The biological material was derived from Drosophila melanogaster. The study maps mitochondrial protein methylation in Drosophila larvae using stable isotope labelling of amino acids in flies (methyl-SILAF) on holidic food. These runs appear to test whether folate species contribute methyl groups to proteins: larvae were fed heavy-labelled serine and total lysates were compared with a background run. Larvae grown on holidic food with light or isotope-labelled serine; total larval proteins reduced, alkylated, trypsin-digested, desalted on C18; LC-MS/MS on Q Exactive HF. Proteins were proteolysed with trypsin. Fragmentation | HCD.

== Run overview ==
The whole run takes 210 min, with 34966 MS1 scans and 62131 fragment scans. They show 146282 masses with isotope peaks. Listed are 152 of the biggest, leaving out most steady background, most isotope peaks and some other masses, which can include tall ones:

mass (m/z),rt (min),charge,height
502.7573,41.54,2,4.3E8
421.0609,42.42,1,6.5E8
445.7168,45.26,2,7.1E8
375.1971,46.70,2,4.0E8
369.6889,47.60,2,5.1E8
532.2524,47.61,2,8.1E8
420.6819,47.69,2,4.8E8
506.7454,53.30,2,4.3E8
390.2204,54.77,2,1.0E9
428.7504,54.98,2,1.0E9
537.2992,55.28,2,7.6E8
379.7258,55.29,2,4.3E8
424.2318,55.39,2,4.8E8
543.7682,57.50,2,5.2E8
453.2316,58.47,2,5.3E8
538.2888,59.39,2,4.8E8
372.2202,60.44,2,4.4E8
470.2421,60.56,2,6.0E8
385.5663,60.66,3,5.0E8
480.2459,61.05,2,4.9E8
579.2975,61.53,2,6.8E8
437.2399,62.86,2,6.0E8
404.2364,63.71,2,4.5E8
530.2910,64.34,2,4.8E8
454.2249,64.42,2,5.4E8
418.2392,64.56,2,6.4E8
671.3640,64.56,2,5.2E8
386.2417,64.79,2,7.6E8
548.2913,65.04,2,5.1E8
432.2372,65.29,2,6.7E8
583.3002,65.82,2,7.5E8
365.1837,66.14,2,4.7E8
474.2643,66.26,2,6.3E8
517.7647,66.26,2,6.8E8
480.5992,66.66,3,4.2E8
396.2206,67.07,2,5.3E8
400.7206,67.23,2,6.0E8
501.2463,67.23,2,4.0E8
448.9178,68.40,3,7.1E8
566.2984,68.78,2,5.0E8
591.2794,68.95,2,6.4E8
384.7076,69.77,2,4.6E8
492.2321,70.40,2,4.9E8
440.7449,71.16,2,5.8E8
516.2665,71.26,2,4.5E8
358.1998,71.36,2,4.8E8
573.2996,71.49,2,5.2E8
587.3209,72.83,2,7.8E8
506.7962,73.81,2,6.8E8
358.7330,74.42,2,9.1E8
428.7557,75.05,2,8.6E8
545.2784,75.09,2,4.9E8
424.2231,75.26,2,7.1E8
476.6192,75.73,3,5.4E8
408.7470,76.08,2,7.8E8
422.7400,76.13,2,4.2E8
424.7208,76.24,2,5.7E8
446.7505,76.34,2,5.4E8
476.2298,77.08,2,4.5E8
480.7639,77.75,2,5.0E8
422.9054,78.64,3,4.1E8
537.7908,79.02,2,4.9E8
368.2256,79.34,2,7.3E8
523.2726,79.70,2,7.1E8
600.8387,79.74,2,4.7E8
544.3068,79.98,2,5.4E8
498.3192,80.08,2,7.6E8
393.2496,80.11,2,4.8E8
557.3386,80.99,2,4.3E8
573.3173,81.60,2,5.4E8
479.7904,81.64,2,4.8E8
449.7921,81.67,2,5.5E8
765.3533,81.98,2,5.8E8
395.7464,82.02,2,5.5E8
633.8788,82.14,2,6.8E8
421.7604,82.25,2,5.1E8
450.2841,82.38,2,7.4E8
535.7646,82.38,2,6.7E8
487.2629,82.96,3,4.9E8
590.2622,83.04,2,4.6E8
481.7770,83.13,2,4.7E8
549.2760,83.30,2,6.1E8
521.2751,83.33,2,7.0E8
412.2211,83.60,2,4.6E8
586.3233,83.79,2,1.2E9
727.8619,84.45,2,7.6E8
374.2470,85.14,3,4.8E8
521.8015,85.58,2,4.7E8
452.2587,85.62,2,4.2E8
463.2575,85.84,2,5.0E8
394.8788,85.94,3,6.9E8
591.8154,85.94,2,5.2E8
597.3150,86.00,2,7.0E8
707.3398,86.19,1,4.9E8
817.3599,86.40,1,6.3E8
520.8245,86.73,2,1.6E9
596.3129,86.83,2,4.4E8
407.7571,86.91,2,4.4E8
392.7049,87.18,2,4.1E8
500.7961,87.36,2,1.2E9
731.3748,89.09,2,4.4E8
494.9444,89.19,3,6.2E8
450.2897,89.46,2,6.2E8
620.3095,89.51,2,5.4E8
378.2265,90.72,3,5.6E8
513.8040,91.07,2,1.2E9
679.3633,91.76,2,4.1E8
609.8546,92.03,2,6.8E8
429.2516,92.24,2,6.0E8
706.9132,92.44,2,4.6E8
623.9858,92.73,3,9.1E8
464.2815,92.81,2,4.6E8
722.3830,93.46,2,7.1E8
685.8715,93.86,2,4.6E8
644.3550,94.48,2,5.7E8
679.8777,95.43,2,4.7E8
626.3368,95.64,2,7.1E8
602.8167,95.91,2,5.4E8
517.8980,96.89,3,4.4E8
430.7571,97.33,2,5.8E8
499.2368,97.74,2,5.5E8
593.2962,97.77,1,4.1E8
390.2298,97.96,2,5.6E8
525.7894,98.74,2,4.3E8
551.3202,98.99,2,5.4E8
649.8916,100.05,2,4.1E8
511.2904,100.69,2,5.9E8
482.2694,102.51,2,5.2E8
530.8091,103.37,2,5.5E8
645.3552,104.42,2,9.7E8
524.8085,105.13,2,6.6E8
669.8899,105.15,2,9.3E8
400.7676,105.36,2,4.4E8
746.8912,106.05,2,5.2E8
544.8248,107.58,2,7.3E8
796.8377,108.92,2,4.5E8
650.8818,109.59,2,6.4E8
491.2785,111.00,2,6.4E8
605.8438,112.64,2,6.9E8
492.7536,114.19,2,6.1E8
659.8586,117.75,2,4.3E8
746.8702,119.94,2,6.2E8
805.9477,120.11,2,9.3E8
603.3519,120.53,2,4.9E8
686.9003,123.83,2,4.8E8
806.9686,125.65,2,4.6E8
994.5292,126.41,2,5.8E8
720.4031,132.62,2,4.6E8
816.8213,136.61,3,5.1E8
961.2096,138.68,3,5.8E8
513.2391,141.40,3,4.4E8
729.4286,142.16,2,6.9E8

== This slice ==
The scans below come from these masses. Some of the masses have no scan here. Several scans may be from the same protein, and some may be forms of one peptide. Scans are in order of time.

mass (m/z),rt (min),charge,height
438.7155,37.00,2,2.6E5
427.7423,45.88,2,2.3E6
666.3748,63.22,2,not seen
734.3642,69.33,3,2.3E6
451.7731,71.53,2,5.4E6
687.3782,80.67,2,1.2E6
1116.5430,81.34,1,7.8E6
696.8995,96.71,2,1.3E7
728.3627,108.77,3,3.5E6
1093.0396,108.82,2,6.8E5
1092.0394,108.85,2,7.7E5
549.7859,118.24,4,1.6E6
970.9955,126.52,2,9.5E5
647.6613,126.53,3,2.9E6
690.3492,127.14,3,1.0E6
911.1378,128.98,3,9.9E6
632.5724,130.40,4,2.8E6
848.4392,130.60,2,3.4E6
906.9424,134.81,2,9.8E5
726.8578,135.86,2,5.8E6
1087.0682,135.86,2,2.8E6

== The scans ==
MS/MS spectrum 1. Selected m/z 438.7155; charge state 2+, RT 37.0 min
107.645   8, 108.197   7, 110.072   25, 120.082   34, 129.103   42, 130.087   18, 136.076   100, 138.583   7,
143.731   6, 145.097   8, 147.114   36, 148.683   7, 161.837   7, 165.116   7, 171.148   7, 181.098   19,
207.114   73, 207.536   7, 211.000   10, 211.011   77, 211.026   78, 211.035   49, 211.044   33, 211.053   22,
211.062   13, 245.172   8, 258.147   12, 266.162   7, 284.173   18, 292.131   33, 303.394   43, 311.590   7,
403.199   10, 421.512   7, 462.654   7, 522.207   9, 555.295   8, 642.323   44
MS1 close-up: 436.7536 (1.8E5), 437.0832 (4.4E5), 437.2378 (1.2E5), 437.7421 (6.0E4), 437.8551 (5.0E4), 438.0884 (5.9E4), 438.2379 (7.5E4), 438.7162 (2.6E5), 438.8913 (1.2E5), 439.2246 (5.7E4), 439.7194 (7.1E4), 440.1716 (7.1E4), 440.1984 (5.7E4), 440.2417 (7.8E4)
Likeliest peptide: no peptide assigned

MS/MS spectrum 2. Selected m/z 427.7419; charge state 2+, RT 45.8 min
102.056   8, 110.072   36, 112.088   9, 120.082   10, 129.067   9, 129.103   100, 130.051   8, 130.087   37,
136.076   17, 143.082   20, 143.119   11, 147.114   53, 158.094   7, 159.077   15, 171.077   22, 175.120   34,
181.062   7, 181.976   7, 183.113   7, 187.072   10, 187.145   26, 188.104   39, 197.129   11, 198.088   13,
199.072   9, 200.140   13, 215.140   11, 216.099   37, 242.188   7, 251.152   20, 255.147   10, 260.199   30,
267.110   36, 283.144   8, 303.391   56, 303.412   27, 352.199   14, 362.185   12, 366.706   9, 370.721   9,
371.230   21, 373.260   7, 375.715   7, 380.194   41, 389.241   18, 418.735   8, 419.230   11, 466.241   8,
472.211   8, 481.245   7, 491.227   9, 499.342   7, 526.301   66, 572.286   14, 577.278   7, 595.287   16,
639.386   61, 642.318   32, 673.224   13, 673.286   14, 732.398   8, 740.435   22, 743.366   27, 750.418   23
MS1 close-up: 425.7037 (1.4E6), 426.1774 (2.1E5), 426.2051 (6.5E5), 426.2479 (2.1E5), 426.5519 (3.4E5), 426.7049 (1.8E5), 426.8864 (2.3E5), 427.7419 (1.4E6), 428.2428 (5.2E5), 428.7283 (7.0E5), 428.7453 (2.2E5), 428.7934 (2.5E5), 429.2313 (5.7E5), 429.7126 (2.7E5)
Likeliest peptide: NTLHELK
Estimated confidence: 99%
Lower-ranked matches: n/a
Fragment assignments:
| m/z | ion |
|---|---|
| 102.056 | imm E |
| 110.072 | imm H |
| 129.103 | y1-H2O |
| 130.087 | y1-NH3 |
| 147.114 | y1 |
| 188.104 | a2 |
| 198.088 | b2-H2O |
| 199.072 | b2-NH3 |
| 216.099 | b2 |
| 242.188 | y2-H2O |
| 260.199 | y2 |
| 352.199 | internal TLH |
| 362.185 | internal LHE-H2O |
| 370.721 | y6²⁺ |
| 371.230 | y3-H2O |
| 380.194 | internal LHE |
| 389.241 | y3 |
| 418.735 | precursor-H2O²⁺ |
| 419.230 | precursor-NH3²⁺ |
| 466.241 | b4 |
| 481.245 | internal TLHE |
| 526.301 | y4 |
| 577.278 | b5-H2O |
| 595.287 | b5 |
| 639.386 | y5 |
| 740.435 | y6 |

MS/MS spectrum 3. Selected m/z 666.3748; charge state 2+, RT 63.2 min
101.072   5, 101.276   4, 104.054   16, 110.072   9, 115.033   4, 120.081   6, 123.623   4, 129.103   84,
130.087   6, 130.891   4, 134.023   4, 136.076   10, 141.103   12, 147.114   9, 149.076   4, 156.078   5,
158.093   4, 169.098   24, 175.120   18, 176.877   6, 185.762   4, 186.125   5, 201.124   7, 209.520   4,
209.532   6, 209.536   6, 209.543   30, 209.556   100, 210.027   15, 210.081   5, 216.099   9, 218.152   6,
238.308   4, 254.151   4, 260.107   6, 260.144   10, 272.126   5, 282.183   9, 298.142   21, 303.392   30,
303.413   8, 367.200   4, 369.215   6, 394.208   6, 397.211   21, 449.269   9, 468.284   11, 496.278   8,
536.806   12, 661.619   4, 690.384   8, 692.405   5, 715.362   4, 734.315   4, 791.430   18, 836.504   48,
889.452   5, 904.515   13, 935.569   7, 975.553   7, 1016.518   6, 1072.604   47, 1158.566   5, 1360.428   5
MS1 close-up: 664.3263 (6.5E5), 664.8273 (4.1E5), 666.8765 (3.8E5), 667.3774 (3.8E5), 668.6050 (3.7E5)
Likeliest peptide: MKPALTTVNATGK
Estimated confidence: 99%
Lower-ranked matches: n/a
Fragment assignments:
| m/z | ion |
|---|---|
| 104.054 | imm M |
| 129.103 | y1-H2O |
| 130.087 | y1-NH3 |
| 147.114 | y1 |
| 186.125 | y2-H2O |
| 260.144 | b2 |
| 536.806 | y11²⁺ |
| 690.384 | y7 |
| 791.430 | y8 |
| 904.515 | y9 |
| 975.553 | y10 |
| 1072.604 | y11 |

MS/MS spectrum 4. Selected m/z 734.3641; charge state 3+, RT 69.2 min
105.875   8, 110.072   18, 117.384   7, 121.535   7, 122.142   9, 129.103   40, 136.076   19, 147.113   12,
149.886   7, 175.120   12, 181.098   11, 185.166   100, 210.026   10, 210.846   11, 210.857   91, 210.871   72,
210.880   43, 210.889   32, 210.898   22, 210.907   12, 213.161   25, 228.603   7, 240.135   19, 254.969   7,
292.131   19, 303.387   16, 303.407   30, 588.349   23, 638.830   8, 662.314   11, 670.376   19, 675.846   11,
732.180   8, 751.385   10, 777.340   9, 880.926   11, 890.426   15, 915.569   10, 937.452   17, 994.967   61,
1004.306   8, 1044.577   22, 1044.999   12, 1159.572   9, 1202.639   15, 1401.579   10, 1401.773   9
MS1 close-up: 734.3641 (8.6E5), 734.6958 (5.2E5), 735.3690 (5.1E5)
Likeliest peptide: IVDNEEVSRPTEEDQVVSR
Estimated confidence: 90%
Lower-ranked matches: n/a
Fragment assignments:
| m/z | ion |
|---|---|
| 175.120 | y1 |
| 185.166 | a2 |
| 213.161 | b2 |
| 588.349 | y5 |
| 751.385 | y13²⁺ |
| 937.452 | y16²⁺ |
| 994.967 | y17²⁺ |
| 1159.572 | y10 |

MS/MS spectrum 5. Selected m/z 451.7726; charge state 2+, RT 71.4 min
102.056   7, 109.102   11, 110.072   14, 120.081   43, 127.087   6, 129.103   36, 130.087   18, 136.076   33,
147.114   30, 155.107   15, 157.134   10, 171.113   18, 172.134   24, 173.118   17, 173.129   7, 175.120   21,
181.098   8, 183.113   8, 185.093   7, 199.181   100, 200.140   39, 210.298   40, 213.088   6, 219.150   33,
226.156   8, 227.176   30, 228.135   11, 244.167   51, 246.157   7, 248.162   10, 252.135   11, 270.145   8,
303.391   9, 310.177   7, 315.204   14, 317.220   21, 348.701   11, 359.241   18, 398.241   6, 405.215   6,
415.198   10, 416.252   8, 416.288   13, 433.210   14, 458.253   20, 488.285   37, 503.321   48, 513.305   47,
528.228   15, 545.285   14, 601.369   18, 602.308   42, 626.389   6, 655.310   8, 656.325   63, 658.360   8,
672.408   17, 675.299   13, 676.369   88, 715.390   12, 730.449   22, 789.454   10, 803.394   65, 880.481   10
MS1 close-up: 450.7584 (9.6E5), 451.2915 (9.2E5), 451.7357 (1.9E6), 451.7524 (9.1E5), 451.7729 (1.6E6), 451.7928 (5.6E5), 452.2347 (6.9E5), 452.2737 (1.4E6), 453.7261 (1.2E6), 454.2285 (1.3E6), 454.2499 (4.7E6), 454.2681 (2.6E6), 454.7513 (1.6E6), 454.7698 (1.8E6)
Likeliest peptide: IIYPTAPK
Estimated confidence: 99%
Lower-ranked matches: n/a
Fragment assignments:
| m/z | ion |
|---|---|
| 129.103 | y1-H2O |
| 130.087 | y1-NH3 |
| 136.076 | imm Y |
| 147.114 | y1 |
| 199.181 | a2 |
| 226.156 | y2-H2O |
| 227.176 | b2 |
| 244.167 | y2 |
| 252.135 | internal PTA-H2O |
| 270.145 | internal PTA |
| 315.204 | y3 |
| 398.241 | y4-H2O |
| 416.252 | y4 |
| 433.210 | internal YPTA |
| 513.305 | y5 |
| 658.360 | y6-H2O |
| 676.369 | y6 |
| 789.454 | y7 |

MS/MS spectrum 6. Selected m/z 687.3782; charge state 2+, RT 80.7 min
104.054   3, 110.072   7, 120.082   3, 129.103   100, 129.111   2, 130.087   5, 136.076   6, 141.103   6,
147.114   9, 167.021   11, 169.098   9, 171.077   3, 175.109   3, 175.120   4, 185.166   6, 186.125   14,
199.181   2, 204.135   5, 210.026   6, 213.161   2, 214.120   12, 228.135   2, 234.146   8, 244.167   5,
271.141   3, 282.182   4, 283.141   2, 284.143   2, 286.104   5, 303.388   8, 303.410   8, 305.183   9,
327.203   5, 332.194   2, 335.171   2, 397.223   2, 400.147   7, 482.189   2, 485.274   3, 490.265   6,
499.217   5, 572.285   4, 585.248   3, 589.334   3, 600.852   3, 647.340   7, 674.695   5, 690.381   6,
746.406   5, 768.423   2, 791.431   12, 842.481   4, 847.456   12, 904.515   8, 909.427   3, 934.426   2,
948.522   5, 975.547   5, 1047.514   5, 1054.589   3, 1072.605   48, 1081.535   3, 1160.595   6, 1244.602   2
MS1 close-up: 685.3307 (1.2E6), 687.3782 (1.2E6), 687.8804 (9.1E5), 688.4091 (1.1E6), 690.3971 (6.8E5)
Compared with scan 3, this peptide measures about 42.01 Da heavier. The peaks in common include that scan's y1, y7, y8, y9, y10 and y11.
Likeliest peptide: [Acetyl]-MKPALTTVNATGK
Estimated confidence: 99%
Lower-ranked matches: n/a
Fragment assignments:
| m/z | ion |
|---|---|
| 104.054 | imm M |
| 129.103 | y1-H2O |
| 130.087 | y1-NH3 |
| 147.114 | y1 |
| 186.125 | y2-H2O |
| 204.135 | y2 |
| 282.182 | internal PAL |
| 284.143 | b2-H2O |
| 305.183 | y3 |
| 490.265 | y5 |
| 589.334 | y6 |
| 600.852 | y12²⁺ |
| 690.381 | y7 |
| 791.431 | y8 |
| 904.515 | y9 |
| 975.547 | y10 |
| 1054.589 | y11-H2O |
| 1072.605 | y11 |

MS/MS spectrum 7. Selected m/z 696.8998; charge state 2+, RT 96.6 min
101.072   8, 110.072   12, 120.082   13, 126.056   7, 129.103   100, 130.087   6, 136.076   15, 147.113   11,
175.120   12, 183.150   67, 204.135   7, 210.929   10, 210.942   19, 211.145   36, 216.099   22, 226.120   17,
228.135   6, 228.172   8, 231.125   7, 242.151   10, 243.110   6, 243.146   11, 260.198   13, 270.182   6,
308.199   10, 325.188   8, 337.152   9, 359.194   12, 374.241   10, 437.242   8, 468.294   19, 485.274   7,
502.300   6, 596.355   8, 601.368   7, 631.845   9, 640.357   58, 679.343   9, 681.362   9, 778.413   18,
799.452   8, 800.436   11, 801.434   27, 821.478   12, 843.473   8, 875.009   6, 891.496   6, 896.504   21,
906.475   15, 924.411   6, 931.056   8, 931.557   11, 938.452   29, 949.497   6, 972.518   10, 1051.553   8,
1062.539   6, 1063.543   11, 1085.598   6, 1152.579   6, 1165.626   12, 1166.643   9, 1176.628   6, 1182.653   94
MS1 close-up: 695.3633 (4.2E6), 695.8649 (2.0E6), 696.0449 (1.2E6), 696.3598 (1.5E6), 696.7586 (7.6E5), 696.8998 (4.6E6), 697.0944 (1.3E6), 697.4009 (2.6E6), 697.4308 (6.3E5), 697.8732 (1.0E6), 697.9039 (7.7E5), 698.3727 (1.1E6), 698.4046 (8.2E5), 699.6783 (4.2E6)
Likeliest peptide: LPPLENQVQNKL
Estimated confidence: 99%
Lower-ranked matches: n/a
Fragment assignments:
| m/z | ion |
|---|---|
| 101.072 | imm Q |
| 183.150 | a2 |
| 211.145 | b2 |
| 260.198 | y2 |
| 308.199 | b3 |
| 374.241 | y3 |
| 437.242 | internal PPLE |
| 485.274 | y4-NH3 |
| 502.300 | y4 |
| 601.368 | y5 |
| 631.845 | y11-NH3²⁺ |
| 640.357 | y11²⁺ |
| 679.343 | internal PPLENQ |
| 681.362 | internal PLENQV |
| 843.473 | y7 |
| 891.496 | b8 |
| 972.518 | y8 |
| 1085.598 | y9 |
| 1165.626 | y10-NH3 |
| 1182.653 | y10 |

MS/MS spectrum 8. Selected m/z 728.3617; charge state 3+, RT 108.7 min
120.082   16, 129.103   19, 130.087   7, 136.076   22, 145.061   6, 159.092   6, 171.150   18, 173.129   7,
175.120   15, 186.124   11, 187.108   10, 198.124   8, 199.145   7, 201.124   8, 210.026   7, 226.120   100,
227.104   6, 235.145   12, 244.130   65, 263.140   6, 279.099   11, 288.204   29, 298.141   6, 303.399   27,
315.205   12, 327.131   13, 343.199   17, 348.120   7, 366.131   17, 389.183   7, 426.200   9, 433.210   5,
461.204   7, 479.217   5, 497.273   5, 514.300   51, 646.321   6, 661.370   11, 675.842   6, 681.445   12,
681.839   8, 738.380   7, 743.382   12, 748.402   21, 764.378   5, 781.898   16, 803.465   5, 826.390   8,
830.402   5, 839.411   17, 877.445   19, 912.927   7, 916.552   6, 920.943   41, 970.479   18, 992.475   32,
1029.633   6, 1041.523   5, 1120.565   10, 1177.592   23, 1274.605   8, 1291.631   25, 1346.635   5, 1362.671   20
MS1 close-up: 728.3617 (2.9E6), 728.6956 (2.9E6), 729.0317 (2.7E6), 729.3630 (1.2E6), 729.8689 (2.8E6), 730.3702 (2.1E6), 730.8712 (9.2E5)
Likeliest peptide: GSVVYDSLANGKDESFPELR
Estimated confidence: 99%
Lower-ranked matches: n/a
Fragment assignments:
| m/z | ion |
|---|---|
| 120.082 | imm F |
| 136.076 | imm Y |
| 145.061 | b2 |
| 171.150 | internal VV-CO |
| 173.129 | internal SL-CO |
| 175.120 | y1 |
| 186.124 | internal GK |
| 187.108 | internal SV |
| 199.145 | internal VV |
| 201.124 | internal SL |
| 226.120 | b3-H2O |
| 227.104 | internal PE |
| 235.145 | internal VY-CO |
| 244.130 | b3 |
| 263.140 | internal VY |
| 279.099 | internal YD |
| 288.204 | y2 |
| 315.205 | a4 |
| 343.199 | b4 |
| 348.120 | internal YDS-H2O |
| 366.131 | internal YDS |
| 461.204 | internal ESFP |
| 479.217 | internal YDSL |
| 497.273 | y4-NH3 |
| 514.300 | y4 |
| 646.321 | y11²⁺ |
| 661.370 | y5 |
| 681.839 | y12²⁺ |
| 738.380 | y13²⁺ |
| 748.402 | y6 |
| 781.898 | y14²⁺ |
| 826.390 | b16-H2O²⁺ |
| 830.402 | y15-H2O²⁺ |
| 839.411 | y15²⁺ |
| 877.445 | y7 |
| 920.943 | y16²⁺ |
| 970.479 | y17²⁺ |
| 992.475 | y8 |
| 1120.565 | y9 |
| 1177.592 | y10 |
| 1274.605 | y11-NH3 |
| 1291.631 | y11 |
| 1362.671 | y12 |

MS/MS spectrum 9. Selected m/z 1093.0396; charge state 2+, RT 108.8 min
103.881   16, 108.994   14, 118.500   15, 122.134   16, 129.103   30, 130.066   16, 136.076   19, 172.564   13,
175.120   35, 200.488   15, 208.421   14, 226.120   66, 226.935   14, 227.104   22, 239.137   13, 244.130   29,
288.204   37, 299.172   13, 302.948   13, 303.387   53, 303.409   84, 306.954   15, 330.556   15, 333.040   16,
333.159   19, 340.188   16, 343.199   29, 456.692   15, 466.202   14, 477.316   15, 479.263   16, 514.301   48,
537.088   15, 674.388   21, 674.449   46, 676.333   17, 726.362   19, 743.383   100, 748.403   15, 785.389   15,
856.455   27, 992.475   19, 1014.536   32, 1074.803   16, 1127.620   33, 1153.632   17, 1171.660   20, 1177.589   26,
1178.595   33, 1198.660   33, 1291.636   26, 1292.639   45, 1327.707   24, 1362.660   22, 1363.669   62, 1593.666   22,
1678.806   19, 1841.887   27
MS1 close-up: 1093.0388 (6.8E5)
Likeliest peptide: GSVVYDSLAN[Deamidated]GKDESFPELR with an M+1 precursor
Estimated confidence: 60%
Lower-ranked matches: GSVVYDSLANGKDESFPELR with an M+2 precursor - 30%
The extra dalton could be deamidation or an isotope peak.
Fragment assignments for the leading candidate:
| m/z | ion |
|---|---|
| 136.076 | imm Y |
| 175.120 | y1 |
| 226.120 | b3-H2O |
| 244.130 | b3 |
| 288.204 | y2 |
| 340.188 | internal PEL |
| 343.199 | b4 |
| 514.301 | y4 |
| 748.403 | y6 |
| 992.475 | y8 |
| 1177.589 | y10 |
| 1178.595 | y10 13C |
| 1678.806 | y15 |

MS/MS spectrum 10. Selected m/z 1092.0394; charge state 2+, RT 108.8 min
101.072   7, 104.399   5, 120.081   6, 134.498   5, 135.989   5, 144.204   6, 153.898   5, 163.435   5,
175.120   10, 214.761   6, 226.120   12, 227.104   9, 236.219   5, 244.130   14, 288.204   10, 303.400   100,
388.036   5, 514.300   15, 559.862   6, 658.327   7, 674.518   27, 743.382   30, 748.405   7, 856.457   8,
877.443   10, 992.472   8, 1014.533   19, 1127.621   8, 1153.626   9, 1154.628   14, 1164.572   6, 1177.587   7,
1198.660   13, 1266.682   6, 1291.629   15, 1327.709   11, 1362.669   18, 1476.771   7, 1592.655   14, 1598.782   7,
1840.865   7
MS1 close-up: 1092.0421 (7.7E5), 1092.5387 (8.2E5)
The same neutral mass as scan 8, at another charge and at about the same time. Recurring here: that scan's y2, y4, y6, y7, y8, y10, y11 and y12.
Likeliest peptide: GSVVYDSLANGKDESFPELR
Estimated confidence: 99%
Lower-ranked matches: n/a
Fragment assignments:
| m/z | ion |
|---|---|
| 120.081 | imm F |
| 175.120 | y1 |
| 226.120 | b3-H2O |
| 244.130 | b3 |
| 288.204 | y2 |
| 514.300 | y4 |
| 748.405 | y6 |
| 877.443 | y7 |
| 992.472 | y8 |
| 1177.587 | y10 |
| 1291.629 | y11 |
| 1362.669 | y12 |
| 1840.865 | y16 |

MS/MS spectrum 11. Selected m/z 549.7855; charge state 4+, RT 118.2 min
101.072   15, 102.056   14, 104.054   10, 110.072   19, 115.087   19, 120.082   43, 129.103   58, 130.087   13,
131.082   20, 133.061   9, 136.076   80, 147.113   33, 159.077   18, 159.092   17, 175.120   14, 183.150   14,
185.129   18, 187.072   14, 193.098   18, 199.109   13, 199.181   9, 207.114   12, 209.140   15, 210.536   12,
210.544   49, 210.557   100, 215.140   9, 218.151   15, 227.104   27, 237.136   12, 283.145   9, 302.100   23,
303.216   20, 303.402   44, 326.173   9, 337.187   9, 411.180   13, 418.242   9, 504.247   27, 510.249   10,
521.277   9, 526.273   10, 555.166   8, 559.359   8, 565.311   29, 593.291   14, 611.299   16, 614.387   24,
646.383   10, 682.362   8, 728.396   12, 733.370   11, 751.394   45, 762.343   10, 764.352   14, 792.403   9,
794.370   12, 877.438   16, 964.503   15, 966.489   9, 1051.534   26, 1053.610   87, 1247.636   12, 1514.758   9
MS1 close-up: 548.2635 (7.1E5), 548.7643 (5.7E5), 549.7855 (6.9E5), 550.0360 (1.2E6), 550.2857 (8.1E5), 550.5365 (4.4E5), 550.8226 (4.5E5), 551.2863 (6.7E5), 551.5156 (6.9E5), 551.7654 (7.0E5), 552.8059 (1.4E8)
Likeliest peptide: QKYTPLDGELSNVWFDRK
Estimated confidence: 99%
Lower-ranked matches: n/a
Fragment assignments:
| m/z | ion |
|---|---|
| 101.072 | a1 |
| 102.056 | imm E |
| 120.082 | imm F |
| 129.103 | y1-H2O |
| 130.087 | y1-NH3 |
| 136.076 | imm Y |
| 147.113 | y1 |
| 159.092 | imm W |
| 302.100 | internal DGE |
| 303.216 | y2 |
| 326.173 | internal PLD |
| 418.242 | y3 |
| 504.247 | b4-NH3 |
| 521.277 | b4 |
| 526.273 | y8²⁺ |
| 565.311 | y4 |
| 733.370 | y12²⁺ |
| 751.394 | y5 |
| 964.503 | y7 |
| 1051.534 | y8 |

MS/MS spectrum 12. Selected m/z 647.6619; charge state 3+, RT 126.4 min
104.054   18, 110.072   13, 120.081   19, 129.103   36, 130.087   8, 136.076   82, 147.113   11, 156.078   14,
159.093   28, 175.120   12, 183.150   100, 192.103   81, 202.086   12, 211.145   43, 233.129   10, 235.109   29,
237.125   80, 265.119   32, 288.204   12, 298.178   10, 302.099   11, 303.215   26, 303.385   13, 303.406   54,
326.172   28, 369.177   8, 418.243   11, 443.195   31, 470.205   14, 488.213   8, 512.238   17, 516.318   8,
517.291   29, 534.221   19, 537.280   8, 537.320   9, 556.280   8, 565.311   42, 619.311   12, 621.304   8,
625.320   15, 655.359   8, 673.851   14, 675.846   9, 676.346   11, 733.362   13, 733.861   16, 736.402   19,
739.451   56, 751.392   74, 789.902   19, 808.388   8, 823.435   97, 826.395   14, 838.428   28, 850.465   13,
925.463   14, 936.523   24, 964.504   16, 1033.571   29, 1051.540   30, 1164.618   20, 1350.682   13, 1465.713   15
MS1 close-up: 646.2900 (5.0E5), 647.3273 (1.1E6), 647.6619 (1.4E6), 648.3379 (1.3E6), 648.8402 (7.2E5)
Likeliest peptide: YTPLDGELSNVWFDRK with an M+1 precursor
Estimated confidence: 99%
Lower-ranked matches: n/a
Fragment assignments:
| m/z | ion |
|---|---|
| 120.081 | imm F |
| 129.103 | y1-H2O |
| 130.087 | y1-NH3 |
| 136.076 | imm Y |
| 147.113 | y1 |
| 159.093 | imm W |
| 237.125 | a2 |
| 265.119 | b2 |
| 302.099 | internal DGE |
| 303.215 | y2 |
| 326.172 | internal PLD |
| 418.243 | y3 |
| 512.238 | internal PLDGE |
| 565.311 | y4 |
| 625.320 | internal PLDGEL |
| 675.846 | y11²⁺ |
| 676.346 | y11²⁺ 13C |
| 733.362 | y12²⁺ |
| 733.861 | y12²⁺ 13C |
| 751.392 | y5 |
| 789.902 | y13²⁺ |
| 838.428 | y14²⁺ |
| 850.465 | y6 |
| 964.504 | y7 |
| 1051.540 | y8 |
| 1164.618 | y9 |
| 1350.682 | y11 |
| 1465.713 | y12 |

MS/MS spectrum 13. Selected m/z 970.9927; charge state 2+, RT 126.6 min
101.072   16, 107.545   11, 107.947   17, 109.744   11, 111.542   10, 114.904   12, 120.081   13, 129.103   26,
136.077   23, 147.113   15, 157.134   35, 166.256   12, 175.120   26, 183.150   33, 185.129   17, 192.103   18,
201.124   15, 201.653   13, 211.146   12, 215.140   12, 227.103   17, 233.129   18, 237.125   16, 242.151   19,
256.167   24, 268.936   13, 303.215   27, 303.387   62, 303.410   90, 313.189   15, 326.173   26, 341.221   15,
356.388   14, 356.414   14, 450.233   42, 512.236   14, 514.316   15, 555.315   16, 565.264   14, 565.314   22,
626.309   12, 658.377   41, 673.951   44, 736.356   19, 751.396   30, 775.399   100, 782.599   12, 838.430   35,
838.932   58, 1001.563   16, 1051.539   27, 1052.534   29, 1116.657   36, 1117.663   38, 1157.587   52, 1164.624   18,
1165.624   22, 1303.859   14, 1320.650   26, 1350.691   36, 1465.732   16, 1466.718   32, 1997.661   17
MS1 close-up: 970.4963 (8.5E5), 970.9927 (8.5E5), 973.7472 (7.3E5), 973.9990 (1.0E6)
Likeliest peptide: YTPLDGELSNVWFDRK with an M+1 precursor
Estimated confidence: 99%
Lower-ranked matches: n/a
Fragment assignments:
| m/z | ion |
|---|---|
| 120.081 | imm F |
| 129.103 | y1-H2O |
| 136.077 | imm Y |
| 147.113 | y1 |
| 237.125 | a2 |
| 303.215 | y2 |
| 565.314 | y4 |
| 751.396 | y5 |
| 838.430 | y14²⁺ |
| 838.932 | y14²⁺ 13C |
| 1051.539 | y8 |
| 1052.534 | y8 13C |
| 1164.624 | y9 |
| 1165.624 | y9 13C |
| 1350.691 | y11 |
| 1465.732 | y12 |

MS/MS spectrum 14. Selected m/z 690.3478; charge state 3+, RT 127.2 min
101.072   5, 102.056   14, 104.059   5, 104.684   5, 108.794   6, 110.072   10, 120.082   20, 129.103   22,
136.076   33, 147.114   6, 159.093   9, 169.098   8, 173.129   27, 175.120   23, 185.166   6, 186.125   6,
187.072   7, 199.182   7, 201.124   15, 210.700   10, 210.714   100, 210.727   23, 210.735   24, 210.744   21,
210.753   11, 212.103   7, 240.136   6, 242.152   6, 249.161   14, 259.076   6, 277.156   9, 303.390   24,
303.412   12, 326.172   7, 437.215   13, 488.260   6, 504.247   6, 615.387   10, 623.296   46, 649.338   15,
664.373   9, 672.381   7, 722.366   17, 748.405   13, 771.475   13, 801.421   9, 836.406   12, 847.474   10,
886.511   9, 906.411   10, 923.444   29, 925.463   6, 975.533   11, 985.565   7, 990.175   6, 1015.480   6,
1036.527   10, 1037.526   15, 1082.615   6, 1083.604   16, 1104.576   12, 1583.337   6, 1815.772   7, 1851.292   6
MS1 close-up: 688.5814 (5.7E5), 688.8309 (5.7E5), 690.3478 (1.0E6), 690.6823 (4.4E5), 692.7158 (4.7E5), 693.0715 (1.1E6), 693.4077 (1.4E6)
Likeliest peptide: QKYTPLDGELSNVWFDR with an M+1 precursor
Estimated confidence: 90%
Lower-ranked matches: n/a
Fragment assignments:
| m/z | ion |
|---|---|
| 101.072 | a1 |
| 102.056 | imm E |
| 120.082 | imm F |
| 136.076 | imm Y |
| 159.093 | imm W |
| 175.120 | y1 |
| 240.136 | b2-NH3 |
| 326.172 | internal PLD |
| 437.215 | y3 |
| 504.247 | b4-NH3 |
| 623.296 | y4 |
| 722.366 | y5 |
| 836.406 | y6 |
| 906.411 | y7-NH3 |
| 923.444 | y7 |
| 1015.480 | b9-NH3 |
| 1036.527 | y8 |
| 1037.526 | y8 13C |

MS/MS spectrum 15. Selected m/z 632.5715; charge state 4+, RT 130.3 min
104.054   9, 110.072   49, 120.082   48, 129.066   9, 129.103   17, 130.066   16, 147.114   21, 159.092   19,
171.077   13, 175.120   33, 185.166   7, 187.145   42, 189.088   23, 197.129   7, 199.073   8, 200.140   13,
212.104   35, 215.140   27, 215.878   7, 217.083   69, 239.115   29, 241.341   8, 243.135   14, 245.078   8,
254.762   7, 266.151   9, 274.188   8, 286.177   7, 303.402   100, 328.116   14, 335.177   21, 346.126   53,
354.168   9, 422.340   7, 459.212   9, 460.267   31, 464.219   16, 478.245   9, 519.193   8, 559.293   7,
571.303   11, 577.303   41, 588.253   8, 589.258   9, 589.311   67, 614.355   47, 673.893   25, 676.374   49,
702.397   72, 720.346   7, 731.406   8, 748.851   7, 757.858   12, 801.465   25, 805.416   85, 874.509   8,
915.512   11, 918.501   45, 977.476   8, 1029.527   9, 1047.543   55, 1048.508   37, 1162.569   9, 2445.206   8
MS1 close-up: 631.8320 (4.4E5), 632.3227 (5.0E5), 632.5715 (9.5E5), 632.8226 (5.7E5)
Likeliest peptide: HTASVIFFHGSGDTGPNVLEWVR with an M+1 precursor
Estimated confidence: 90%
Lower-ranked matches: n/a
Fragment assignments:
| m/z | ion |
|---|---|
| 110.072 | imm H |
| 120.082 | imm F |
| 159.092 | imm W |
| 175.120 | y1 |
| 239.115 | b2 |
| 274.188 | y2 |
| 460.267 | y3 |
| 478.245 | b5-H2O |
| 571.303 | y4-H2O |
| 577.303 | y10-NH3²⁺ |
| 589.311 | y4 |
| 702.397 | y5 |
| 720.346 | b14-H2O²⁺ |
| 748.851 | b15-H2O²⁺ |
| 757.858 | b15²⁺ |
| 801.465 | y6 |
| 915.512 | y7 |

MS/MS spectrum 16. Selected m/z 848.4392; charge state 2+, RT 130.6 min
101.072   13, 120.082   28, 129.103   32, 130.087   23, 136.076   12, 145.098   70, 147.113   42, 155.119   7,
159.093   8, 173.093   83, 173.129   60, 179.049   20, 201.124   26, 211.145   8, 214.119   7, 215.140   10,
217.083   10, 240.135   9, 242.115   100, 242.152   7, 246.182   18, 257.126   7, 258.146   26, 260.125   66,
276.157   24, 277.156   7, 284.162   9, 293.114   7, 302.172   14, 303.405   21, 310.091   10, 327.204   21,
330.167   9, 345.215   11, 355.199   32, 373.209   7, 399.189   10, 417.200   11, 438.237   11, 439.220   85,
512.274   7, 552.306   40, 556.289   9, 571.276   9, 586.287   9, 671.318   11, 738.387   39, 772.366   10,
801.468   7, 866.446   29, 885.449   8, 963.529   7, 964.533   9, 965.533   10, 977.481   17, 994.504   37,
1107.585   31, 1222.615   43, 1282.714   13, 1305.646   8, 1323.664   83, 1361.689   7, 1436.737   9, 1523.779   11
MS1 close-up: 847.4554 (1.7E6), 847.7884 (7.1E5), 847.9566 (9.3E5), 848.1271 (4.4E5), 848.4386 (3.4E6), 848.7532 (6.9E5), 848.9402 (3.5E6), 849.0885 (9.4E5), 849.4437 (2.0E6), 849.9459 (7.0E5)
Likeliest peptide: TASITDLQQWIYEK
Estimated confidence: 99%
Lower-ranked matches: n/a
Fragment assignments:
| m/z | ion |
|---|---|
| 101.072 | imm Q |
| 129.103 | y1-H2O |
| 130.087 | y1-NH3 |
| 136.076 | imm Y |
| 145.098 | a2 |
| 147.113 | y1 |
| 159.093 | imm W |
| 173.093 | b2 |
| 173.129 | internal SI-CO |
| 201.124 | internal SI |
| 215.140 | internal IT |
| 217.083 | internal TD |
| 242.115 | b3-H2O |
| 242.152 | internal LQ |
| 257.126 | internal QQ |
| 258.146 | y2-H2O |
| 260.125 | b3 |
| 276.157 | y2 |
| 277.156 | internal IY |
| 284.162 | internal SIT-H2O |
| 293.114 | internal YE |
| 302.172 | internal SIT |
| 330.167 | internal ITD |
| 345.215 | a4 |
| 355.199 | b4-H2O |
| 373.209 | b4 |
| 417.200 | internal SITD |
| 439.220 | y3 |
| 552.306 | y4 |
| 556.289 | internal LQQW |
| 571.276 | b6-H2O |
| 738.387 | y5 |
| 866.446 | y6 |
| 977.481 | y7-NH3 |
| 994.504 | y7 |
| 1107.585 | y8 |
| 1222.615 | y9 |
| 1305.646 | y10-H2O |
| 1323.664 | y10 |
| 1436.737 | y11 |
| 1523.779 | y12 |

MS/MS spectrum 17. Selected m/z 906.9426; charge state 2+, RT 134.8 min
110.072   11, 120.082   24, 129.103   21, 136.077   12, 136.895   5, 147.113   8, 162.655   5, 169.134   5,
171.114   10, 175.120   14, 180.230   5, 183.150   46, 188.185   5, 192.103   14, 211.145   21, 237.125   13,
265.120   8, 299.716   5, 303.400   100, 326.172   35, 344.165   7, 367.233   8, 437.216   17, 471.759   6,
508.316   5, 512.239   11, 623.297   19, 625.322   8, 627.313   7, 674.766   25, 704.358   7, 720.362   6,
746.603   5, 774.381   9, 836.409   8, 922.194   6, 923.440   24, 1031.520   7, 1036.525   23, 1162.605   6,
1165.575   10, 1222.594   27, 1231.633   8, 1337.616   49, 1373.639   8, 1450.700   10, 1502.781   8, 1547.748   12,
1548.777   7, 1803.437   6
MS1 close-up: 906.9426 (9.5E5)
Likeliest peptide: YTPLDGELSNVWFDR with an M+1 precursor
Estimated confidence: 99%
Lower-ranked matches: n/a
Fragment assignments:
| m/z | ion |
|---|---|
| 120.082 | imm F |
| 136.077 | imm Y |
| 175.120 | y1 |
| 183.150 | internal PL-CO |
| 211.145 | internal PL |
| 237.125 | a2 |
| 265.120 | b2 |
| 326.172 | internal PLD |
| 344.165 | b3-H2O |
| 437.216 | y3 |
| 512.239 | internal PLDGE |
| 623.297 | y4 |
| 625.322 | internal PLDGEL |
| 704.358 | y5-H2O |
| 774.381 | y13²⁺ |
| 836.409 | y6 |
| 923.440 | y7 |
| 1036.525 | y8 |
| 1165.575 | y9 |
| 1222.594 | y10 |
| 1337.616 | y11 |
| 1450.700 | y12 |
| 1547.748 | y13 |

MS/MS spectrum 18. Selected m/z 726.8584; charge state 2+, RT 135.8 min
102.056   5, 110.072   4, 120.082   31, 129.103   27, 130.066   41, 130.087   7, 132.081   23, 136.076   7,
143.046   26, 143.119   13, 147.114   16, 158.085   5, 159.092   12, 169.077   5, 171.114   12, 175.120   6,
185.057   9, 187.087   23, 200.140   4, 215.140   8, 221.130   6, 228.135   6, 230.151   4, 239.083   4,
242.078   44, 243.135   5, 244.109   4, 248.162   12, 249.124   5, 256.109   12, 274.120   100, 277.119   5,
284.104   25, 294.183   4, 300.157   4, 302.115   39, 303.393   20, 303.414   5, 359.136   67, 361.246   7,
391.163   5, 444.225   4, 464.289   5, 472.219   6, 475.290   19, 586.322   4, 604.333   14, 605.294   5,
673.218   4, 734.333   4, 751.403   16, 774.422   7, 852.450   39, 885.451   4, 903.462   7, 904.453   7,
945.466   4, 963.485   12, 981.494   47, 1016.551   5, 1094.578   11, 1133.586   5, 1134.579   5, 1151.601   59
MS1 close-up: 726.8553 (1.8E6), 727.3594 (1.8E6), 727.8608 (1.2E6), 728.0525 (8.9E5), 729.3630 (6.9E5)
Likeliest peptide: DWGLETFENLTK
Estimated confidence: 99%
Lower-ranked matches: n/a
Fragment assignments:
| m/z | ion |
|---|---|
| 102.056 | imm E |
| 120.082 | imm F |
| 129.103 | y1-H2O |
| 130.087 | y1-NH3 |
| 143.119 | internal GL-CO |
| 147.114 | y1 |
| 159.092 | imm W |
| 171.114 | internal GL |
| 200.140 | internal NL-CO |
| 215.140 | internal LT |
| 221.130 | internal TF-CO |
| 228.135 | internal NL |
| 230.151 | y2-H2O |
| 243.135 | internal LE |
| 244.109 | internal WG |
| 248.162 | y2 |
| 249.124 | internal TF |
| 274.120 | a2 |
| 277.119 | internal FE |
| 284.104 | b2-H2O |
| 300.157 | internal GLE |
| 302.115 | b2 |
| 359.136 | b3 |
| 361.246 | y3 |
| 391.163 | internal FEN |
| 444.225 | a4 |
| 472.219 | b4 |
| 475.290 | y4 |
| 586.322 | y5-H2O |
| 604.333 | y5 |
| 751.403 | y6 |
| 852.450 | y7 |
| 963.485 | y8-H2O |
| 981.494 | y8 |
| 1094.578 | y9 |
| 1133.586 | y10-H2O |
| 1134.579 | y10-NH3 |
| 1151.601 | y10 |

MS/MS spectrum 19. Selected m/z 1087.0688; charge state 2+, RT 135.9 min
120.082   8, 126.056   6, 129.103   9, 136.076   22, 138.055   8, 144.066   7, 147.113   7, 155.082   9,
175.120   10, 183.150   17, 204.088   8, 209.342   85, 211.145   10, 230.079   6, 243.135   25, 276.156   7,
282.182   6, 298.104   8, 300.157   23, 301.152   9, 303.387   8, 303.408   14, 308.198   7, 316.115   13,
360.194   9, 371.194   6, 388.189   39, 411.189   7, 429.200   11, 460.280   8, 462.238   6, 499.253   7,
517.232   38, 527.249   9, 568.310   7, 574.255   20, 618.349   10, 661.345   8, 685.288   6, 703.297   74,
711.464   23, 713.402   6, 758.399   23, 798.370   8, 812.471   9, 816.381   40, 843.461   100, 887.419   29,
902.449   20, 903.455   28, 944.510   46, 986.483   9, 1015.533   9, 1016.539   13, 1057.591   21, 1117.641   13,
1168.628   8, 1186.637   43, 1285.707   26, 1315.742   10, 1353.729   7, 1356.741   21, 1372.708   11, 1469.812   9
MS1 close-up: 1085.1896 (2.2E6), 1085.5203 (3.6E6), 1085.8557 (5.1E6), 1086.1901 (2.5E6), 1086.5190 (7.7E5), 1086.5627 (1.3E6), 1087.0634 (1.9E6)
Likeliest peptide: unassigned

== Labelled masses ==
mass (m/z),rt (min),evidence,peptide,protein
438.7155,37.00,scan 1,unassigned,-
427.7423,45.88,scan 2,NTLHELK,palmitoyl-protein hydrolase (Q9VGV9)
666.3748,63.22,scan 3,MKPALTTVNATGK,palmitoyl-protein hydrolase (Q9VGV9)
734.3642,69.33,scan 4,IVDNEEVSRPTEEDQVVSR,mrva
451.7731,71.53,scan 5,IIYPTAPK,palmitoyl-protein hydrolase (Q9VGV9)
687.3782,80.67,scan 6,[Acetyl]-MKPALTTVNATGK,palmitoyl-protein hydrolase (Q9VGV9)
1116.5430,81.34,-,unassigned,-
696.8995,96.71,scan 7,LPPLENQVQNKL,palmitoyl-protein hydrolase (Q9VGV9)
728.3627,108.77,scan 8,GSVVYDSLANGKDESFPELR,palmitoyl-protein hydrolase (Q9VGV9)
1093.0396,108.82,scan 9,GSVVYDSLAN[Deamidated]GKDESFPELR with an M+1 precursor (uncertain),palmitoyl-protein hydrolase (Q9VGV9)
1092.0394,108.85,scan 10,GSVVYDSLANGKDESFPELR,palmitoyl-protein hydrolase (Q9VGV9)
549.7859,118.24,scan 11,QKYTPLDGELSNVWFDRK,palmitoyl-protein hydrolase (Q9VGV9)
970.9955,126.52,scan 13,YTPLDGELSNVWFDRK with an M+1 precursor,palmitoyl-protein hydrolase (Q9VGV9)
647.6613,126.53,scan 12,YTPLDGELSNVWFDRK with an M+1 precursor,palmitoyl-protein hydrolase (Q9VGV9)
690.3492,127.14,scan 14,QKYTPLDGELSNVWFDR with an M+1 precursor,palmitoyl-protein hydrolase (Q9VGV9)
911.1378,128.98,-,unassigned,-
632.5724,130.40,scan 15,HTASVIFFHGSGDTGPNVLEWVR with an M+1 precursor,palmitoyl-protein hydrolase (Q9VGV9)
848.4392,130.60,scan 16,TASITDLQQWIYEK,palmitoyl-protein hydrolase (Q9VGV9)
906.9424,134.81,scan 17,YTPLDGELSNVWFDR with an M+1 precursor,palmitoyl-protein hydrolase (Q9VGV9)
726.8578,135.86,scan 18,DWGLETFENLTK,palmitoyl-protein hydrolase (Q9VGV9)
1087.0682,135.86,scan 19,unassigned,-

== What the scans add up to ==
- Scans 2, 3, 5, 6, 7, 8, 9, 10, 11, 12, 13, 14, 15, 16, 17 and 18: 12 peptides of palmitoyl-protein hydrolase (Dmel\CG6567, Q9VGV9). These scans cover residues 1-36, 50-75, 148-167, 180-191 and 203-235 of its 235 residues.